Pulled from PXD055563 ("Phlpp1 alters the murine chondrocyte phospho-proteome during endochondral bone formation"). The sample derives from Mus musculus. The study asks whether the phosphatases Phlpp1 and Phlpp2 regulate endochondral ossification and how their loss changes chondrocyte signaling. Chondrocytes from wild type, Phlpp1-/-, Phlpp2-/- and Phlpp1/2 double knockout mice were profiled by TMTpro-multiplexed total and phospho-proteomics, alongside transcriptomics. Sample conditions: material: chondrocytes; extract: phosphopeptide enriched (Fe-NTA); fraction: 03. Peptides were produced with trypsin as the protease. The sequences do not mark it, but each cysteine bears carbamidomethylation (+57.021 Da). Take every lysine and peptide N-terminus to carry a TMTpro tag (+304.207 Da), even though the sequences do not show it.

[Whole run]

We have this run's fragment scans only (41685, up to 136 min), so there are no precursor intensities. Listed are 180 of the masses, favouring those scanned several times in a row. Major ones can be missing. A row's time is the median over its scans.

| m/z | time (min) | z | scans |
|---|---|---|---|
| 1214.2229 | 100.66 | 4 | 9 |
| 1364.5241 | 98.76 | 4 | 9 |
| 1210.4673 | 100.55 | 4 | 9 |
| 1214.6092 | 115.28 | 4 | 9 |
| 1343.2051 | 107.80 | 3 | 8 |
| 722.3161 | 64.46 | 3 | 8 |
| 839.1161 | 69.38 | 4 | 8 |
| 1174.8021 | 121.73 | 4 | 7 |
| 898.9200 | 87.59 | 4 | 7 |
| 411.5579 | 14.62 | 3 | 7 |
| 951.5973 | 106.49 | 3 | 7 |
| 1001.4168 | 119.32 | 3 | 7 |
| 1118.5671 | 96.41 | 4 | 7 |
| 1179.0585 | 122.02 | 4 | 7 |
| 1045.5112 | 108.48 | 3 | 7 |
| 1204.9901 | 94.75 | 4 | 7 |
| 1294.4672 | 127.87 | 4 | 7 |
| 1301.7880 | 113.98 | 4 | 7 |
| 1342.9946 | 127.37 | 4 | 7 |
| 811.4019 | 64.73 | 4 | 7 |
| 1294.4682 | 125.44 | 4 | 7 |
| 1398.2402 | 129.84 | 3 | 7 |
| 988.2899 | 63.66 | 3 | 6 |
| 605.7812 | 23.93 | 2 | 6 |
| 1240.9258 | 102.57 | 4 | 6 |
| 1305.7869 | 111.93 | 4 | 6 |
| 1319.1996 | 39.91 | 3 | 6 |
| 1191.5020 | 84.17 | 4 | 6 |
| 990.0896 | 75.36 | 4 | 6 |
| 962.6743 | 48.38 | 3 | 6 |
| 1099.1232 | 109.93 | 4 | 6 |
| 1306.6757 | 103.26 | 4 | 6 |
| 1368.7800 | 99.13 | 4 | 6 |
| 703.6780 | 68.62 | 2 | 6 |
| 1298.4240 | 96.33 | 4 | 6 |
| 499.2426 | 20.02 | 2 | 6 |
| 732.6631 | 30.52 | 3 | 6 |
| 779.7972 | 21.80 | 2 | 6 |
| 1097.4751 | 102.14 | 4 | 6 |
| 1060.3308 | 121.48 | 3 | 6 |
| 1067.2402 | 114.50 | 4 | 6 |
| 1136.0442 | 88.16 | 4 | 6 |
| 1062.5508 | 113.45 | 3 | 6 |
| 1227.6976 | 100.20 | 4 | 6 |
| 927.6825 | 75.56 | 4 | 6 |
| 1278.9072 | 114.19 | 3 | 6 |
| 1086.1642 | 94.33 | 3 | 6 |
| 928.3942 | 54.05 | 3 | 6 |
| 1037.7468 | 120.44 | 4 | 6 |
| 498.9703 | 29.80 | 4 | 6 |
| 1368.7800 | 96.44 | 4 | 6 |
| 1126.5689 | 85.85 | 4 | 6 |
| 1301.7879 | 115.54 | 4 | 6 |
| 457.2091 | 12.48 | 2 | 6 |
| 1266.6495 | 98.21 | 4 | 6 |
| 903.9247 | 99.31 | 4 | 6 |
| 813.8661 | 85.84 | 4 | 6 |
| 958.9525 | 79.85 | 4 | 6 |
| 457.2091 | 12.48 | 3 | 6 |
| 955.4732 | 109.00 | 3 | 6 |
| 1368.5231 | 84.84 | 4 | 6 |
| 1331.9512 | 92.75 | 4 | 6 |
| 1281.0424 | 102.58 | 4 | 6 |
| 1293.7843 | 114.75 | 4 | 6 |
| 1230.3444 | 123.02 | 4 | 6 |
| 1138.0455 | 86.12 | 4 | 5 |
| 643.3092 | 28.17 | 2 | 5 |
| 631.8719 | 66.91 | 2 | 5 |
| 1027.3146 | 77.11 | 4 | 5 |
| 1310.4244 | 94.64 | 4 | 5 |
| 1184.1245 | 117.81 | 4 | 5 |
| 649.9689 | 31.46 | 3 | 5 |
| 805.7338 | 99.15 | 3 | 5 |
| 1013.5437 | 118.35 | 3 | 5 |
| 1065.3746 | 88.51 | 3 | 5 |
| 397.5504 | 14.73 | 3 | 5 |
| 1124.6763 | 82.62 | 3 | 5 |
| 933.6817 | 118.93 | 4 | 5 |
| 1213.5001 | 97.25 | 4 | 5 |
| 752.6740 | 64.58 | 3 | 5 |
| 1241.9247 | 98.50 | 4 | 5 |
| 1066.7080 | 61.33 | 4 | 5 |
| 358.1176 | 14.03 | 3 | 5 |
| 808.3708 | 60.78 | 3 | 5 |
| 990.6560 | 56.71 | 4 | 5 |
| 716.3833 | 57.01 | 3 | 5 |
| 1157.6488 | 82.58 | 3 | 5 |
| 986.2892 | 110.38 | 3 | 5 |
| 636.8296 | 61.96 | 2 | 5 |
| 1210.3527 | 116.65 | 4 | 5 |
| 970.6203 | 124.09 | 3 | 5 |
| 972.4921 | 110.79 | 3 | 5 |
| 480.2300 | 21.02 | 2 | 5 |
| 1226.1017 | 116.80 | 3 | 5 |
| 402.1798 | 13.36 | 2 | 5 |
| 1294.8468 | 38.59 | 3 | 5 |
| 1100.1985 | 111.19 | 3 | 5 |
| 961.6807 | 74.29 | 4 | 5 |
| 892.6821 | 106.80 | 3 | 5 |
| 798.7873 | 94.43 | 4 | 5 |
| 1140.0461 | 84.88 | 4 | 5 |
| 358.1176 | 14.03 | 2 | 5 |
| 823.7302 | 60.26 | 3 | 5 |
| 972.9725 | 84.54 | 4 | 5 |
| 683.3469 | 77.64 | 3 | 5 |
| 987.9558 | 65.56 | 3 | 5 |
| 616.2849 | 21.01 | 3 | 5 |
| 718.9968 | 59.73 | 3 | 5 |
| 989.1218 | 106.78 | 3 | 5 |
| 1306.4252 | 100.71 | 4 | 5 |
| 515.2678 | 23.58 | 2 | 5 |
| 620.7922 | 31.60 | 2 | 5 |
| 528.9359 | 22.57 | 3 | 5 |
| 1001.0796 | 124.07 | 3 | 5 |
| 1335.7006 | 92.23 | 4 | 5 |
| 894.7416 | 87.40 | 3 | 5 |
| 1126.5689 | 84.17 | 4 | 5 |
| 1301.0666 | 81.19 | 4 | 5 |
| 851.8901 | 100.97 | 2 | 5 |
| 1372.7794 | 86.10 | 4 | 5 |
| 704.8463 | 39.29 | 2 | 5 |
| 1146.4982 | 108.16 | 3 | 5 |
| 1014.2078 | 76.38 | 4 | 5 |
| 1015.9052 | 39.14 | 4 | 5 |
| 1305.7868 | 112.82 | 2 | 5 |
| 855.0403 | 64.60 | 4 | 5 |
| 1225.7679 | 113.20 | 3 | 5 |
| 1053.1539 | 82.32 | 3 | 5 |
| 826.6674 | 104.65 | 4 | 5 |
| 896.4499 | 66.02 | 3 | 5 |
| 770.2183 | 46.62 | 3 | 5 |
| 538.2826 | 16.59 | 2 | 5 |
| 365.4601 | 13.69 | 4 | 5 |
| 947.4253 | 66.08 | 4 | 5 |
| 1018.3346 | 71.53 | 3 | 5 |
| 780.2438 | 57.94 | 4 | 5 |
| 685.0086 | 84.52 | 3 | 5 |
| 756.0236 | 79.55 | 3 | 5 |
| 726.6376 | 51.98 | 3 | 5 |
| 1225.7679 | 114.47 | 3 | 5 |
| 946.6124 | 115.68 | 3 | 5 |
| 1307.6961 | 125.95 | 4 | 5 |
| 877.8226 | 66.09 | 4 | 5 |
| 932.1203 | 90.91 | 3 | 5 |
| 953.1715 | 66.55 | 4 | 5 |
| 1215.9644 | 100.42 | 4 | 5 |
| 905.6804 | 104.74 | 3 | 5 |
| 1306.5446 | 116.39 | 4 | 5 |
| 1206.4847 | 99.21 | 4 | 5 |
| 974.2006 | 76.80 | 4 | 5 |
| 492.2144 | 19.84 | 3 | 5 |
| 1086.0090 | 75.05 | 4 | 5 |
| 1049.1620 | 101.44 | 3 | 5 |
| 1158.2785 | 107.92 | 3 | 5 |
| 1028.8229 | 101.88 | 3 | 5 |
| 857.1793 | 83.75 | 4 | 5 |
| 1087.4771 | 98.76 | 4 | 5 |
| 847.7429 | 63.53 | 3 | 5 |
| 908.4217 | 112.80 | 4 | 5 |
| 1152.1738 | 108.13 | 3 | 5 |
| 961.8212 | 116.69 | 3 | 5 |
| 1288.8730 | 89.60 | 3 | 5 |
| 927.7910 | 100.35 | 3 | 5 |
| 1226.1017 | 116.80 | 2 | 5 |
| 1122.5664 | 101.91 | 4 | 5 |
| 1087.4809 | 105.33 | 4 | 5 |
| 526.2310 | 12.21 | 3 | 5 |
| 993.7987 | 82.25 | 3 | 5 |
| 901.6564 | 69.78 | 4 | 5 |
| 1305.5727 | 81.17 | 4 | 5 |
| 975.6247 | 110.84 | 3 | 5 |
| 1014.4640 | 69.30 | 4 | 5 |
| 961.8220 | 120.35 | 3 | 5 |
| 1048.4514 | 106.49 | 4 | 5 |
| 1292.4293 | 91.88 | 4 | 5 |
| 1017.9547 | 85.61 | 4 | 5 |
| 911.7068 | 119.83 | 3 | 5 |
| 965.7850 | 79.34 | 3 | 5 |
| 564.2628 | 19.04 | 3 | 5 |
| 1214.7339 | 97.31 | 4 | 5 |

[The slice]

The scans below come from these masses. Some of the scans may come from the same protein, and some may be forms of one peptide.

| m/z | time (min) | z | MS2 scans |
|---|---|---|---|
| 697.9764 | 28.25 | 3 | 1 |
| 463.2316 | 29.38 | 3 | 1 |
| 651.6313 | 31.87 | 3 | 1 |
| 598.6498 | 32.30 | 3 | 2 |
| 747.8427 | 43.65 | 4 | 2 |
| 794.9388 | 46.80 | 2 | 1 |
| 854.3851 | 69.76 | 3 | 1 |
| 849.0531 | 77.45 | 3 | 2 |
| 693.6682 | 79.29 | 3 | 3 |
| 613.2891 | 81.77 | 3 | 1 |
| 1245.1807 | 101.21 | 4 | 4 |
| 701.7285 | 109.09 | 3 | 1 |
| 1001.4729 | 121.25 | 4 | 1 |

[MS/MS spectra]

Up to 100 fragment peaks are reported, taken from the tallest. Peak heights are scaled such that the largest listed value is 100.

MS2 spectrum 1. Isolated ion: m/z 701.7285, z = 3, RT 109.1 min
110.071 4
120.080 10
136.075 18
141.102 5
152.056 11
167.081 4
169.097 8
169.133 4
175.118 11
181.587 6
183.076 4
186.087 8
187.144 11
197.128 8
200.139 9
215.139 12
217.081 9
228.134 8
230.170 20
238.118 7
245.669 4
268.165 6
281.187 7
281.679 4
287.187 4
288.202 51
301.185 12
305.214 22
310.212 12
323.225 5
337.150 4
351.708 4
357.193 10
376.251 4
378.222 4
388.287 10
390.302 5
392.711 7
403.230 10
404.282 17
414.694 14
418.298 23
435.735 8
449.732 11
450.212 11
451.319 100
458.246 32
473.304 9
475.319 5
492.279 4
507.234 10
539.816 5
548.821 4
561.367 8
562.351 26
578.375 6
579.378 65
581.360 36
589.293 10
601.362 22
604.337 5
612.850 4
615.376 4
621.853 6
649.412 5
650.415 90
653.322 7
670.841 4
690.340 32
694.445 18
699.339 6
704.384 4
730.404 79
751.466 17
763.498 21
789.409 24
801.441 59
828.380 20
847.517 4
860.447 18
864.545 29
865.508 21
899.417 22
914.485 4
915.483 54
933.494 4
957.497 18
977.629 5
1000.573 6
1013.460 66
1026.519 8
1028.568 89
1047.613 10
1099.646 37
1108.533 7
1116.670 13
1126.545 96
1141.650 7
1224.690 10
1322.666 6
Top hit: VS(ph)QEANLLTLAQK [99%]
Fragment matches:
  186.087 int AN
  187.144 int LT-28
  197.128 int LT-18
  200.139 int NL-28
  215.139 int LT
  228.134 int NL
  281.679 y(2)-17^2
  305.214 tag ion
  404.282 b(1)
  451.319 y(1)
  473.304 b(2)-98
  561.367 y(2)-18
  562.351 y(2)-17
  579.378 y(2)
  601.362 b(3)-98
  650.415 y(3)
  699.339 b(3)
  730.404 b(4)-98
  763.498 y(4)
  801.441 b(5)-98
  828.380 b(4)
  847.517 y(5)-17
  864.545 y(5)
  899.417 b(5)
  915.483 b(6)-98
  977.629 y(6)
  1013.460 b(6)
  1028.568 b(7)-98
  1108.533 b(7)-18
  1126.545 b(7)
  1141.650 b(8)-98
  1322.666 b(9)-18

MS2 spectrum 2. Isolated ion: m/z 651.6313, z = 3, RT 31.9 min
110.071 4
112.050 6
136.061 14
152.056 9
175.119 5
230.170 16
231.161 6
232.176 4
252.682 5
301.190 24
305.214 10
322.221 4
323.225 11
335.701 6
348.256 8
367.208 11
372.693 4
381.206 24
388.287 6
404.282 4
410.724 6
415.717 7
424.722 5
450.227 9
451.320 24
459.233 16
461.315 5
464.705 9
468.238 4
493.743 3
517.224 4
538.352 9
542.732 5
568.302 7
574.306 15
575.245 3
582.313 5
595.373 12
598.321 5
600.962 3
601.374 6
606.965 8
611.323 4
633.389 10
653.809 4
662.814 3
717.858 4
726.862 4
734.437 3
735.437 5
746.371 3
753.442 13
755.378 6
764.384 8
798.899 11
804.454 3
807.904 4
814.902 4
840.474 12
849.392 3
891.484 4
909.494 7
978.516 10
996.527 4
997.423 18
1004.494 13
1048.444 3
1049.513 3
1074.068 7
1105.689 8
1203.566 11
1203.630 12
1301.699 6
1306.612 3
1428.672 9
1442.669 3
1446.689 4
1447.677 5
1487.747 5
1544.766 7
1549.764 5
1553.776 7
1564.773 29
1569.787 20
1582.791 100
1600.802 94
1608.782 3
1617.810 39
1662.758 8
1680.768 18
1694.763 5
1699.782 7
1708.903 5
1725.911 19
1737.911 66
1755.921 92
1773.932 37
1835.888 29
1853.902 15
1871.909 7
Top hit: RAS(ph)CSSS(ph)TGGSK [70%] / RAS(ph)CSS(ph)STGGSK [10%] / RAS(ph)CS(ph)SSTGGSK [5%]
Fragment matches (first sequence):
  231.161 b(1)^2
  301.190 b(3)-98^2
  305.214 tag ion
  381.206 b(4)-98^2
  424.722 b(5)-98^2
  451.320 y(1)
  461.315 b(1)
  464.705 b(5)-18^2
  468.238 b(6)-98^2
  517.224 b(6)^2
  538.352 y(2)
  595.373 y(3)
  601.374 b(3)-98
  735.437 y(5)-18
  753.442 y(5)
  909.494 y(7)-98
  996.527 y(8)-98

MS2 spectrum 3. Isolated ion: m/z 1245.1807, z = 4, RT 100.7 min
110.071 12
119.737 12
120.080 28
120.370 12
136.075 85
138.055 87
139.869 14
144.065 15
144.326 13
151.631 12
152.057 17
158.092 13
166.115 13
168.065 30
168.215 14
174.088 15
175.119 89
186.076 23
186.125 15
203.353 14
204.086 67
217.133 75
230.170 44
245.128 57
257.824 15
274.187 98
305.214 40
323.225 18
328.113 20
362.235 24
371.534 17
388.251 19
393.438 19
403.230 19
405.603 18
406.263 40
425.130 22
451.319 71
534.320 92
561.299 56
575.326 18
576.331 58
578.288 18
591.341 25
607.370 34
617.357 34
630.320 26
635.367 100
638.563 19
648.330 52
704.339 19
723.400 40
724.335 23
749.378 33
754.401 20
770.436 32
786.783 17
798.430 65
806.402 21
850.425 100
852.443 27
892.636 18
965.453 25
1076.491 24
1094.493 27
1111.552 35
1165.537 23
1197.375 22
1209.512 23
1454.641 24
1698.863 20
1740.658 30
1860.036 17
Top hit: not identified

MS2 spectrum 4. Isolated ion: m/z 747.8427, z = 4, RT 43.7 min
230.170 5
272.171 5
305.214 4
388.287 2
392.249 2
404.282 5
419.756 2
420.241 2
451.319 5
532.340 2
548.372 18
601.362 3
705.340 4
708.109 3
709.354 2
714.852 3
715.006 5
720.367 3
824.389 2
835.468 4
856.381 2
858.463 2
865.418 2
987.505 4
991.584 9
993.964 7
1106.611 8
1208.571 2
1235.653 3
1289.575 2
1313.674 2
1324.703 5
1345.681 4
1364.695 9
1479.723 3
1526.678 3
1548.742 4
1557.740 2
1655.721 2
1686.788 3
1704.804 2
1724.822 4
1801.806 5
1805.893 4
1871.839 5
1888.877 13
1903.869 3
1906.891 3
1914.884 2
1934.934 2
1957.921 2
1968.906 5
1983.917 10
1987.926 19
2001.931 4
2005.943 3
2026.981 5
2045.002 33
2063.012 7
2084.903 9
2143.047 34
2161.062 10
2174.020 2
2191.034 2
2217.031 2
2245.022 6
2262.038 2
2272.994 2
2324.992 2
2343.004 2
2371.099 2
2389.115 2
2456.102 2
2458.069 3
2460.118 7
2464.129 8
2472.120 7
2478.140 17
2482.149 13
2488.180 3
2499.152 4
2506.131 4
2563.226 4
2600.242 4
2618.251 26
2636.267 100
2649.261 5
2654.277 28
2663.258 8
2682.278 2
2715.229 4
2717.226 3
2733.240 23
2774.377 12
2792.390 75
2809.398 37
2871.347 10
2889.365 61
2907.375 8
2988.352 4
Top hit: VQS(ph)QEETRS(ph)DEEDRASEPK [70%] / VQS(ph)QEET(ph)RSDEEDRASEPK [20%]
Fragment matches (first sequence):
  305.214 tag ion
  404.282 b(1)
  451.319 y(1)
  532.340 b(2)
  548.372 y(2)
  601.362 b(3)-98
  858.463 b(5)-98
  987.505 b(6)-98
  991.584 y(6)
  1106.611 y(7)
  1235.653 y(8)
  1364.695 y(9)
  1479.723 y(10)
  1526.678 b(10)-98
  1548.742 y(11)-98
  1655.721 b(11)-98
  1805.893 y(13)-98
  1903.869 y(13)
  1934.934 y(14)-98
  2272.994 y(16)-17
  2343.004 b(17)-98
  2988.352 precursor

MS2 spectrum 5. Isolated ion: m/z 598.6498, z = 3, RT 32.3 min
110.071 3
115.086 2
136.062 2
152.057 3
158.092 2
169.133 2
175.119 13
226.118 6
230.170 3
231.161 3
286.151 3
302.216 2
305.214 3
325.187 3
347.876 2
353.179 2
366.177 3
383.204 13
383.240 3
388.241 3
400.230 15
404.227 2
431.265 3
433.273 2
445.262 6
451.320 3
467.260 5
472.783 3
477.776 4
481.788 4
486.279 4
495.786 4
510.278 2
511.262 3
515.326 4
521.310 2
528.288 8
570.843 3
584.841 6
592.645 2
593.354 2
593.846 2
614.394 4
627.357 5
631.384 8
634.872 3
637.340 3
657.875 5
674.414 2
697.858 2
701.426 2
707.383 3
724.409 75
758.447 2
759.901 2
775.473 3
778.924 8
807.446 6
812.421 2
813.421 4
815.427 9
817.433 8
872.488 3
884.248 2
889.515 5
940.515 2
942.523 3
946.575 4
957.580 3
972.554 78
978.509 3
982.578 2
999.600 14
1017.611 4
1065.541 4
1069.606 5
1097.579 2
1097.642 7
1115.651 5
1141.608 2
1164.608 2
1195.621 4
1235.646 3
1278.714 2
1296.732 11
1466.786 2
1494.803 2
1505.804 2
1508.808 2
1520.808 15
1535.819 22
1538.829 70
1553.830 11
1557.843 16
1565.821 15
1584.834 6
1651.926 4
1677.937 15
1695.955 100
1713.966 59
Top hit: RAVSGNT(ph)PVQPQR [99%]
Fragment matches:
  158.092 y(1)-17
  175.119 y(1)
  231.161 b(1)^2
  286.151 y(2)-17
  305.214 tag ion
  325.187 int PVQ
  383.204 y(3)-17
  388.241 b(5)^2
  400.230 y(3)
  404.227 y(7)-98^2
  445.262 b(6)^2
  510.278 y(4)-18
  511.262 y(4)-17
  515.326 b(2)-17
  528.288 y(4)
  584.841 b(9)-98^2
  592.645 precursor-18^3
  614.394 b(3)-17
  627.357 y(5)
  697.858 b(10)^2
  701.426 b(4)-17
  707.383 y(6)-17
  724.409 y(6)
  758.447 b(5)-17
  775.473 b(5)
  807.446 y(7)-98
  872.488 b(6)-17
  889.515 b(6)
  972.554 b(7)-98
  978.509 y(9)-98
  1065.541 y(10)-98
  1069.606 b(8)-98
  1164.608 y(11)-98
  1235.646 y(12)-98
  1296.732 b(10)-98

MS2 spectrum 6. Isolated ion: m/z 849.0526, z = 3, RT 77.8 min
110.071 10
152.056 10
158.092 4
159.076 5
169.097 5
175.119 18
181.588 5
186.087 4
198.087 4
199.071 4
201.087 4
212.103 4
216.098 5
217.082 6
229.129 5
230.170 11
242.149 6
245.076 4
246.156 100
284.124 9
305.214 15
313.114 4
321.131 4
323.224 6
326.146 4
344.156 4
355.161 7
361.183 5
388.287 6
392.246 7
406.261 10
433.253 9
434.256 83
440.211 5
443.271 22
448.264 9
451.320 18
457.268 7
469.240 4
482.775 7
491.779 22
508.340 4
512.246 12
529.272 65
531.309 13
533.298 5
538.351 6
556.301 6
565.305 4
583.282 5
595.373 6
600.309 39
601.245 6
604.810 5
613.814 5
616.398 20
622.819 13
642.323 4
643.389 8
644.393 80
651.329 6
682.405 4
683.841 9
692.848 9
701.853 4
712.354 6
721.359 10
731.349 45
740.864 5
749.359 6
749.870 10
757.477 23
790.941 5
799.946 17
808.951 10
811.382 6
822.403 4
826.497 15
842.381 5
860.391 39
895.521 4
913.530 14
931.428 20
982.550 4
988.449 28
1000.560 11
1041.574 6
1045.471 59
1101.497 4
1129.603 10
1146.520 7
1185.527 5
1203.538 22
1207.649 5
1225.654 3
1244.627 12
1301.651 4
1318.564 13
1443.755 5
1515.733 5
Top hit: EPLLS(ph)SSEN(deam)GTGGAEMAPADAR [90%]
Fragment matches:
  158.092 y(1)-17
  159.076 int GT
  169.097 int AP
  175.119 y(1)
  186.087 int GGA
  198.087 int GTG-18
  199.071 int SE-18
  201.087 int AE
  216.098 int GTG
  217.082 int SE
  229.129 y(2)-17
  245.076 int EN(deam)
  246.156 y(2)
  284.124 int PAD
  305.214 tag ion
  344.156 y(3)-17
  355.161 int APAD
  361.183 y(3)
  406.261 a(1)
  434.256 b(1)
  512.246 y(5)-17
  529.272 y(5)
  531.309 b(2)
  583.282 y(6)-17
  600.309 y(6)
  616.398 a(3)
  644.393 b(3)
  731.349 y(7)
  757.477 b(4)
  826.497 b(5)-98
  842.381 y(8)-18
  860.391 y(8)
  913.530 b(6)-98
  931.428 y(9)
  988.449 y(10)
  1000.560 b(7)-98
  1045.471 y(11)
  1129.603 b(8)-98
  1146.520 y(12)
  1185.527 y(13)-18
  1203.538 y(13)
  1244.627 b(9)-98
  1301.651 b(10)-98
  1318.564 y(14)

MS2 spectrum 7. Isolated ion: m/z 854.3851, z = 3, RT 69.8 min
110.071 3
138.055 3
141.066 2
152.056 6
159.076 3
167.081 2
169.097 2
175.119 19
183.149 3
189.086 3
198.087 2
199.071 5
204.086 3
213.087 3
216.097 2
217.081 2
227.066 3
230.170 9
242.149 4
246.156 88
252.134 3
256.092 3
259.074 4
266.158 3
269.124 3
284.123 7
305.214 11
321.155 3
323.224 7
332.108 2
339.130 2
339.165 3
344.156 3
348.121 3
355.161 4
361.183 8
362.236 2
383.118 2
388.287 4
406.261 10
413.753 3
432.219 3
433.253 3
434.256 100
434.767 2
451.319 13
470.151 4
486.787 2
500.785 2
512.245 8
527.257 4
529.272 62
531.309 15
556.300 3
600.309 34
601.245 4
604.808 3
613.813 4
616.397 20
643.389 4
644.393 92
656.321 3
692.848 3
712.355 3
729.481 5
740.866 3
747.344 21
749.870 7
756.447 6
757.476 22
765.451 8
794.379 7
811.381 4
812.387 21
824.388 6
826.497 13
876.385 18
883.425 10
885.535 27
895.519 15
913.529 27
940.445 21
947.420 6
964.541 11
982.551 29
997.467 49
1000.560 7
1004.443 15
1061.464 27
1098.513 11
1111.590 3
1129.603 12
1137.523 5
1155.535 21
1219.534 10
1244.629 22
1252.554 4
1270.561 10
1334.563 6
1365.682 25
Compared with scan 6, the neutral mass is about 16.00 Da heavier. Recurring here: scan 6's b(2), b(3), b(4), y(1), y(2), y(3), y(5) and y(6). Shifted by that mass: scan 6's y(7) to 747.344, y(8) to 876.385, y(9) to 947.420, y(10) to 1004.443, y(11) to 1061.464.
Top hit: EPLLSS(ph)SEN(deam)GTGGAEM(ox)APADAR [90%]
Fragment matches:
  141.066 int GT-18
  159.076 int GT
  169.097 int AP
  175.119 y(1)
  189.086 int SE-28
  198.087 int GTG-18
  199.071 int SE-18
  216.097 int GTG
  217.081 int SE
  246.156 y(2)
  284.123 int PAD
  305.214 tag ion
  332.108 int SEN(deam)
  344.156 y(3)-17
  348.121 int AEM(ox)
  355.161 int APAD
  361.183 y(3)
  406.261 a(1)
  432.219 y(4)
  434.256 b(1)
  512.245 y(5)-17
  529.272 y(5)
  531.309 b(2)
  600.309 y(6)
  616.397 a(3)
  644.393 b(3)
  729.481 a(4)
  747.344 y(7)
  757.476 b(4)
  812.387 y(8)-64
  826.497 b(5)-18
  876.385 y(8)
  883.425 y(9)-64
  913.529 b(6)-98
  940.445 y(10)-64
  947.420 y(9)
  997.467 y(11)-64
  1000.560 b(7)-98
  1004.443 y(10)
  1061.464 y(11)
  1098.513 y(12)-64
  1129.603 b(8)-98
  1155.535 y(13)-64
  1219.534 y(13)
  1244.629 b(9)-98
  1270.561 y(14)-64
  1334.563 y(14)

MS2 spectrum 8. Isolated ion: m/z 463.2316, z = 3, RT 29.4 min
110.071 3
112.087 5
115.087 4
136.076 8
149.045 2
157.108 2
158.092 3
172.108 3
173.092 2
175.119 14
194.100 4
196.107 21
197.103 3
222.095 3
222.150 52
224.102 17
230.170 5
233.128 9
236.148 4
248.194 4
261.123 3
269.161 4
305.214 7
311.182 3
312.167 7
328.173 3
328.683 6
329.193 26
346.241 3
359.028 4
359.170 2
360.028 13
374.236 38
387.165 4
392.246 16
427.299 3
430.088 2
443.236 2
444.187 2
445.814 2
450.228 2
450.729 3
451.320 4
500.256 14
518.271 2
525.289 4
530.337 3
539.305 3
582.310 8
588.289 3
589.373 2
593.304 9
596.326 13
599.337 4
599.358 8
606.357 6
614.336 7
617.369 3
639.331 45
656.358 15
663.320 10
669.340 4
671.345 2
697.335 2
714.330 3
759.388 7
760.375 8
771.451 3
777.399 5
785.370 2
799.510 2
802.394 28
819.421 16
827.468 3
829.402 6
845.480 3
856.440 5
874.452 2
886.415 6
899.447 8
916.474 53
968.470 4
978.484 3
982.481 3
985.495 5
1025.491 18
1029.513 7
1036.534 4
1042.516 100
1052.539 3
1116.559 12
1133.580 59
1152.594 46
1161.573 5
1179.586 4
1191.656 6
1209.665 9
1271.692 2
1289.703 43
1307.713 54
Top hit: S(ph)PYGGGRPGR [99%]
Fragment matches:
  112.087 imm R-17
  136.076 imm Y
  157.108 y(1)-18
  158.092 y(1)-17
  175.119 y(1)
  305.214 tag ion
  311.182 y(3)-18
  312.167 y(3)-17
  328.173 int GGGR
  328.683 y(7)^2
  329.193 y(3)
  450.228 y(9)-17^2
  450.729 y(9)-17^2 13C
  525.289 y(5)-17
  582.310 y(6)-17
  588.289 int PYGGGR
  599.337 y(6)
  639.331 y(7)-17
  656.358 y(7)
  802.394 y(8)-17
  819.421 y(8)
  899.447 y(9)-17
  916.474 y(9)

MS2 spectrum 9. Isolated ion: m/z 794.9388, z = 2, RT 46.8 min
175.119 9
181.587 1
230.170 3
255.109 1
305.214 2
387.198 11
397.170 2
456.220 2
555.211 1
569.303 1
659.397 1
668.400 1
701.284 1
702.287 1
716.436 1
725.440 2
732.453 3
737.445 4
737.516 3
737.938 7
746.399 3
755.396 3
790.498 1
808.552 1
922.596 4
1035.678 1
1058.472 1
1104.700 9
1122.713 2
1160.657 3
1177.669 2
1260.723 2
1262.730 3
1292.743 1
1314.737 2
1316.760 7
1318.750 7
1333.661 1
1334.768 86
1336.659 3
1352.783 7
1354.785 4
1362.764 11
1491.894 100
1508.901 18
Top hit: KANLS(ph)PDR [90%]
Fragment matches:
  175.119 y(1)
  305.214 tag ion
  387.198 y(3)
  456.220 y(4)-98
  569.303 y(5)-98
  737.516 b(1)
  808.552 b(2)
  922.596 b(3)
  1035.678 b(4)
  1104.700 b(5)-98

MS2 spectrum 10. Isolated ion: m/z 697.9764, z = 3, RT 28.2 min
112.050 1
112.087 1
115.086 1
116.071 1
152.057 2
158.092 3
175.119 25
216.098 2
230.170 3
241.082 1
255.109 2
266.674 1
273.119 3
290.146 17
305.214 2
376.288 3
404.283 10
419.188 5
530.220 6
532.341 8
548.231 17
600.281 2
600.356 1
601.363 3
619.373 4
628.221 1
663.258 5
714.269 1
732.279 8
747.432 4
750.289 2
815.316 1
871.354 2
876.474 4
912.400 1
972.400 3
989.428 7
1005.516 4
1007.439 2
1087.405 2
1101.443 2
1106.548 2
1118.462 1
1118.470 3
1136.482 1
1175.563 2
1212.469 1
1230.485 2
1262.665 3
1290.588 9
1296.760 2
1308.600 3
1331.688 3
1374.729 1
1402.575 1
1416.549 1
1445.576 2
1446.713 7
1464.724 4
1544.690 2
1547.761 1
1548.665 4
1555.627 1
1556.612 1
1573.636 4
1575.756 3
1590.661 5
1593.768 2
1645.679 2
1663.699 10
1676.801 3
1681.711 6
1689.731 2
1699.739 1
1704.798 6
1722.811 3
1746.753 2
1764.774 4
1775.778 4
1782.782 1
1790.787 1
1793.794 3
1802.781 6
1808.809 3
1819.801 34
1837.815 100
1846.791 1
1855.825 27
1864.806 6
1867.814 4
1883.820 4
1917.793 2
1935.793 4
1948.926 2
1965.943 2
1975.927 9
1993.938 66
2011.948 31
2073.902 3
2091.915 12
Top hit: VQSQEETRS(ph)DEEDR [75%] / VQSQEET(ph)RSDEEDR [20%]
Fragment matches (first sequence):
  112.087 imm R-17
  158.092 y(1)-17
  175.119 y(1)
  273.119 y(2)-17
  290.146 y(2)
  305.214 tag ion
  376.288 a(1)
  404.283 b(1)
  419.188 y(3)
  530.220 y(4)-18
  532.341 b(2)
  548.231 y(4)
  601.363 b(3)-18
  619.373 b(3)
  663.258 y(5)
  732.279 y(6)-98
  747.432 b(4)
  876.474 b(5)
  989.428 y(8)-98
  1005.516 b(6)
  1087.405 y(8)
  1118.470 y(9)-98
  1262.665 b(8)
  1331.688 b(9)-98
  1446.713 b(10)-98
  1544.690 b(10)
  1575.756 b(11)-98
  1590.661 y(13)-98
  1704.798 b(12)-98
  1802.781 b(12)
  1917.793 b(13)
  2091.915 precursor

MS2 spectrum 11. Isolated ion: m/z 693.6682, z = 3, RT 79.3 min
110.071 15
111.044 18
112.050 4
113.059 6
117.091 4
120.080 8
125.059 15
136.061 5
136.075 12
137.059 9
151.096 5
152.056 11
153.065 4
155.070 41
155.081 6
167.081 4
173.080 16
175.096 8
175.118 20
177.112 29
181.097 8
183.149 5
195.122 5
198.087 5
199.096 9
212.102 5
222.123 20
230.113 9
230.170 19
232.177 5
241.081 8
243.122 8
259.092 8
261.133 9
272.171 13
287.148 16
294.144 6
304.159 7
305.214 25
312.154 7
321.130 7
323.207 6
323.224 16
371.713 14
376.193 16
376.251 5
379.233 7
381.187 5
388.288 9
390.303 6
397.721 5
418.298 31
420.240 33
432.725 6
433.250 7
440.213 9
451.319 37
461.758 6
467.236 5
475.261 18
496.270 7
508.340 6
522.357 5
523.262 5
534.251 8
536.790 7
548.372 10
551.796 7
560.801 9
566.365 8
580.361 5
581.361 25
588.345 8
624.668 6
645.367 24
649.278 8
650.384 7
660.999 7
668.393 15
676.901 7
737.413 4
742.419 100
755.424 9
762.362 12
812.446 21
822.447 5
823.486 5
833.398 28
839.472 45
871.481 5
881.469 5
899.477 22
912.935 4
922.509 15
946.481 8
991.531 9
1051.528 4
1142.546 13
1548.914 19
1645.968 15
Top hit: LYSSGSCT(ph)PPGLVGGSR [99%]
Fragment matches:
  136.075 imm Y
  175.118 y(1)
  305.214 tag ion
  371.713 y(8)^2
  376.193 y(4)
  390.303 a(1)
  418.298 b(1)
  420.240 y(9)^2
  461.758 y(10)-98^2
  475.261 y(5)
  581.361 b(2)
  588.345 y(6)
  645.367 y(7)
  650.384 b(3)-18
  668.393 b(3)
  737.413 b(4)-18
  742.419 y(8)
  755.424 b(4)
  812.446 b(5)
  822.447 y(9)-17
  839.472 y(9)
  871.481 a(6)
  881.469 b(6)-18
  899.477 b(6)
  922.509 y(10)-98
  1142.546 b(8)-98

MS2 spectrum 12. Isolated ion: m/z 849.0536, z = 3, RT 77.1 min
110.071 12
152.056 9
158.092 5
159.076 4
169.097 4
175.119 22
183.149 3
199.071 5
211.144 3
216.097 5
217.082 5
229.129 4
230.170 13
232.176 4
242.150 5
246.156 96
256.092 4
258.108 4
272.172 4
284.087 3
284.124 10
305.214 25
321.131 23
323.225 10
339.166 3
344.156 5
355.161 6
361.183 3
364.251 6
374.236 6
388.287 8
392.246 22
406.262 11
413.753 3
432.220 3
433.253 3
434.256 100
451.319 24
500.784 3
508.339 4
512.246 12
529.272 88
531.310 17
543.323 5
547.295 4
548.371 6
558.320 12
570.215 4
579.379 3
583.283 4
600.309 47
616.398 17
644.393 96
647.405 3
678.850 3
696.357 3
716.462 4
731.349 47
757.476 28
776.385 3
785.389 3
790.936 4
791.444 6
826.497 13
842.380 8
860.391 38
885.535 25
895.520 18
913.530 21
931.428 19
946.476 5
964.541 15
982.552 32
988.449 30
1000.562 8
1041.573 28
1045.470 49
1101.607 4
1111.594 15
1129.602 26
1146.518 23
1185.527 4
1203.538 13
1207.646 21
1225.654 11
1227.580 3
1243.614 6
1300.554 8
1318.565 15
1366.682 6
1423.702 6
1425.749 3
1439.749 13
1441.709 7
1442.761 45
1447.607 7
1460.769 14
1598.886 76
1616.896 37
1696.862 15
The same precursor as scan 6. The peaks in common include that scan's y(7), y(8), y(9), y(10), y(11), y(12), y(13) and y(14).
Top hit: EPLLS(ph)SSEN(deam)GTGGAEMAPADAR [90%]
Fragment matches:
  158.092 y(1)-17
  159.076 int GT
  169.097 int AP
  175.119 y(1)
  183.149 int PL-28
  199.071 int SE-18
  211.144 int PL
  216.097 int GTG
  217.082 int SE
  229.129 y(2)-17
  246.156 y(2)
  258.108 int GAE
  284.124 int PAD
  305.214 tag ion
  344.156 y(3)-17
  355.161 int APAD
  361.183 y(3)
  406.262 a(1)
  432.220 y(4)
  434.256 b(1)
  512.246 y(5)-17
  529.272 y(5)
  531.310 b(2)
  583.283 y(6)-17
  600.309 y(6)
  616.398 a(3)
  644.393 b(3)
  731.349 y(7)
  757.476 b(4)
  826.497 b(5)-98
  842.380 y(8)-18
  860.391 y(8)
  913.530 b(6)-98
  931.428 y(9)
  988.449 y(10)
  1000.562 b(7)-98
  1045.470 y(11)
  1129.602 b(8)-98
  1146.518 y(12)
  1185.527 y(13)-18
  1203.538 y(13)
  1227.580 b(8)
  1300.554 y(14)-18
  1318.565 y(14)
  1447.607 y(15)

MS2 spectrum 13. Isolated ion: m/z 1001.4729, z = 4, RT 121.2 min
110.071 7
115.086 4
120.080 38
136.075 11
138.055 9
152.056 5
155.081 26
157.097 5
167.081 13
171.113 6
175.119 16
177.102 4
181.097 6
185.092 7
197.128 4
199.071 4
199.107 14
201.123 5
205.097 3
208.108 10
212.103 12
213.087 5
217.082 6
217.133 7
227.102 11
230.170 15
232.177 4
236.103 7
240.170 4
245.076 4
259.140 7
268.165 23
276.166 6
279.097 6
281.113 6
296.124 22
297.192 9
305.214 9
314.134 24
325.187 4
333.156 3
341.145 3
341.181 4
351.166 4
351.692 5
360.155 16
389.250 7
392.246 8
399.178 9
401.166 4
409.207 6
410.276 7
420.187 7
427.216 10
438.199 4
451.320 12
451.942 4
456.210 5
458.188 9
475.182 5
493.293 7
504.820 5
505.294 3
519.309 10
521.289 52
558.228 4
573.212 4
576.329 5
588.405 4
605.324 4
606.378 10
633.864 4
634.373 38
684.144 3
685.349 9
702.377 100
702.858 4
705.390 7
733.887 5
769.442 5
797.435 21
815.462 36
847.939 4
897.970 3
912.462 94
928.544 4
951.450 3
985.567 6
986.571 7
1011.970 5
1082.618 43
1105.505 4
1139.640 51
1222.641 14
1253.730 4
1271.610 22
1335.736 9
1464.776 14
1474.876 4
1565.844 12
Top hit: SEIYDPFDPTGSDSS(ph)PPSSSPESLGPGLLPSEITR [30%] / SEIYDPFDPTGSDSSPPSSS(ph)PESLGPGLLPSEITR [25%] / SEIYDPFDPTGS(ph)DSSPPSSSPESLGPGLLPSEITR [10%] / SEIYDPFDPTGSDS(ph)SPPSSSPESLGPGLLPSEITR [10%]
Fragment matches (first sequence):
  120.080 imm F
  136.075 imm Y
  155.081 int GP
  157.097 int PS-28
  167.081 int PS-18
  171.113 int LG
  175.119 y(1)
  181.097 int PT-18
  185.092 int PS
  199.071 int ES-18
  199.107 int PT
  201.123 int SL
  212.103 int GPG
  213.087 int DP
  217.082 int ES
  227.102 int PE
  259.140 y(2)-17
  268.165 int LGP
  276.166 y(2)
  279.097 int YD
  296.124 int DPT-18
  305.214 tag ion
  314.134 int DPT
  325.187 int LGPG
  351.692 y(6)^2
  360.155 int DPF
  389.250 y(3)
  392.246 b(1)
  401.166 int SSPE
  427.216 int PESL
  456.210 int PPSSS
  458.188 int PTGSD
  475.182 int DPFD
  521.289 b(2)
  605.324 y(5)
  606.378 a(3)
  634.373 b(3)
  685.349 y(6)-17
  702.377 y(6)
  769.442 a(4)
  797.435 b(4)
  815.462 y(7)
  912.462 b(5)
  928.544 y(8)
  985.567 y(9)
  986.571 y(9) 13C
  1082.618 y(10)
  1139.640 y(11)
  1271.610 b(8)
  1565.844 y(15)

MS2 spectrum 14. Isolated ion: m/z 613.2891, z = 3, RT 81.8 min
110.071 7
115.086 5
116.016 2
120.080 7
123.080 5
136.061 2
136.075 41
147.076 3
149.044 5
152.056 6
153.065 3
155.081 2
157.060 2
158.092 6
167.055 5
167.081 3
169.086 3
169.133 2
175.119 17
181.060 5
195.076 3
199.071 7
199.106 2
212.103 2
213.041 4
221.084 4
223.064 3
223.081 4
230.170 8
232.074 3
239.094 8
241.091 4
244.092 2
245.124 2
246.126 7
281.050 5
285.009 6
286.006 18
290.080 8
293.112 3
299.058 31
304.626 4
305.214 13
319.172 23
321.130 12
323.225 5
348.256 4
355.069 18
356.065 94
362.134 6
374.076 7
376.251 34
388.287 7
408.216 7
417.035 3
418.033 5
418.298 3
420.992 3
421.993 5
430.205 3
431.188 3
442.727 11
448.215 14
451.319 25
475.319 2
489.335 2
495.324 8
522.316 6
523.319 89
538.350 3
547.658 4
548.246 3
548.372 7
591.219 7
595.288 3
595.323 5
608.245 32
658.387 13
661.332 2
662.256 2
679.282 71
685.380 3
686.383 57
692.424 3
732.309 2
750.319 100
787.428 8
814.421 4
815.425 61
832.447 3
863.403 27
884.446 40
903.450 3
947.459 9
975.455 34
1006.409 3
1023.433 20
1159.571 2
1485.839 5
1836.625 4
Top hit: AFYECLAACEGSR [99%]
Fragment matches:
  120.080 imm F
  136.075 imm Y
  158.092 y(1)-17
  175.119 y(1)
  232.074 int AC
  245.124 y(2)-17
  290.080 int EC
  293.112 int YE
  304.626 y(5)^2
  305.214 tag ion
  319.172 y(3)
  348.256 a(1)
  376.251 b(1)
  430.205 y(4)-18
  431.188 y(4)-17
  448.215 y(4)
  495.324 a(2)
  523.319 b(2)
  591.219 y(5)-17
  608.245 y(5)
  658.387 a(3)
  662.256 y(6)-17
  679.282 y(6)
  686.383 b(3)
  732.309 y(7)-18
  750.319 y(7)
  787.428 a(4)
  815.425 b(4)
  863.403 y(8)
  947.459 a(5)
  975.455 b(5)
  1006.409 y(9)-17
  1023.433 y(9)
  1159.571 b(7)

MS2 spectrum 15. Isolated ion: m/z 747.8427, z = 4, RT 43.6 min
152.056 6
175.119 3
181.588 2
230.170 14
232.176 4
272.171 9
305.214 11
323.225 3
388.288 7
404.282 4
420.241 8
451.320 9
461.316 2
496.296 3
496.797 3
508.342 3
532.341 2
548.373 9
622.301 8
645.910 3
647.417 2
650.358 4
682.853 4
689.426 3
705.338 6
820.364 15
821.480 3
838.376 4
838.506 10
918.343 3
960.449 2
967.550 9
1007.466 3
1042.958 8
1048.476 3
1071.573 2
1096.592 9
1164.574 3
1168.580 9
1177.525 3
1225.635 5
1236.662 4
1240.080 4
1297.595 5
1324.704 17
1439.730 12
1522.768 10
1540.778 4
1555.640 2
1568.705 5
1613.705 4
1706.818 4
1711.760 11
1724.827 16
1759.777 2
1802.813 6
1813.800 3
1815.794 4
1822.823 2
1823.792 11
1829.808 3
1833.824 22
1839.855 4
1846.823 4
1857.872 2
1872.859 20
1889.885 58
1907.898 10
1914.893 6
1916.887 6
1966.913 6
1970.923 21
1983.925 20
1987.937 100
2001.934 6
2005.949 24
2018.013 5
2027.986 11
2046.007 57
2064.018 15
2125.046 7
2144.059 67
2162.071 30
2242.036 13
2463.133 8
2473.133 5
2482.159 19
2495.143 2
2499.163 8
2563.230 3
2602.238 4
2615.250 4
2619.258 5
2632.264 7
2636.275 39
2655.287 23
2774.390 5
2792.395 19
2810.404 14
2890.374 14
Top hit: VQS(ph)QEETRS(ph)DEEDRASEPK [55%] / VQS(ph)QEET(ph)RSDEEDRASEPK [25%] / VQSQEET(ph)RS(ph)DEEDRASEPK [5%]
Fragment matches (first sequence):
  305.214 tag ion
  404.282 b(1)
  451.320 y(1)
  496.296 y(6)^2
  496.797 y(6)^2 13C
  532.341 b(2)
  548.373 y(2)
  682.853 y(9)^2
  1802.813 y(12)

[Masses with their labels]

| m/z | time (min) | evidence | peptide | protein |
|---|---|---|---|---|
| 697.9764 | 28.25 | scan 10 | VQSQEETRS(ph)DEEDR (site uncertain) | Zc3h18 |
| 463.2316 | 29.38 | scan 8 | S(ph)PYGGGRPGR | Rps9 |
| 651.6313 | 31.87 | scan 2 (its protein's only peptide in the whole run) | RAS(ph)CSSS(ph)TGGSK (site uncertain) | Gys1 (rests on one peptide) |
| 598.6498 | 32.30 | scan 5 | RAVSGNT(ph)PVQPQR | Tpx2 |
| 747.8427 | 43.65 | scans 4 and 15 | VQS(ph)QEETRS(ph)DEEDRASEPK (site uncertain) | Zc3h18 |
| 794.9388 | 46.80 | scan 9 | KANLS(ph)PDR | Zc3h18 |
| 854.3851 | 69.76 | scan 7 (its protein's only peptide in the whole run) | EPLLSS(ph)SEN(deam)GTGGAEM(ox)APADAR | Arhgef1 (or a close relative) (rests on one peptide) |
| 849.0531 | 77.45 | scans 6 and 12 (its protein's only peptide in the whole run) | EPLLS(ph)SSEN(deam)GTGGAEMAPADAR | Arhgef1 (or a close relative) (rests on one peptide) |
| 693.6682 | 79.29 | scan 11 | LYSSGSCT(ph)PPGLVGGSR | Sipa1l3 |
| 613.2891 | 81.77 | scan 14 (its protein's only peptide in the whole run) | AFYECLAACEGSR | Crtap (rests on one peptide) |
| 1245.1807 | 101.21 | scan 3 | no label | - |
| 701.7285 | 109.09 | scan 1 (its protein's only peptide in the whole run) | VS(ph)QEANLLTLAQK | Mideas (rests on one peptide) |
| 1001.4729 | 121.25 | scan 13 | SEIYDPFDPTGSDSS(ph)PPSSSPESLGPGLLPSEITR (only a guess) | Phrf1, if the peptide is right |

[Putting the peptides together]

- Scans 4, 9, 10 and 15: 3 peptides of Zinc finger CCCH domain-containing protein 18 (Zc3h18, Q0P678). These scans cover residues 56-74 and 843-850 of its 948 residues.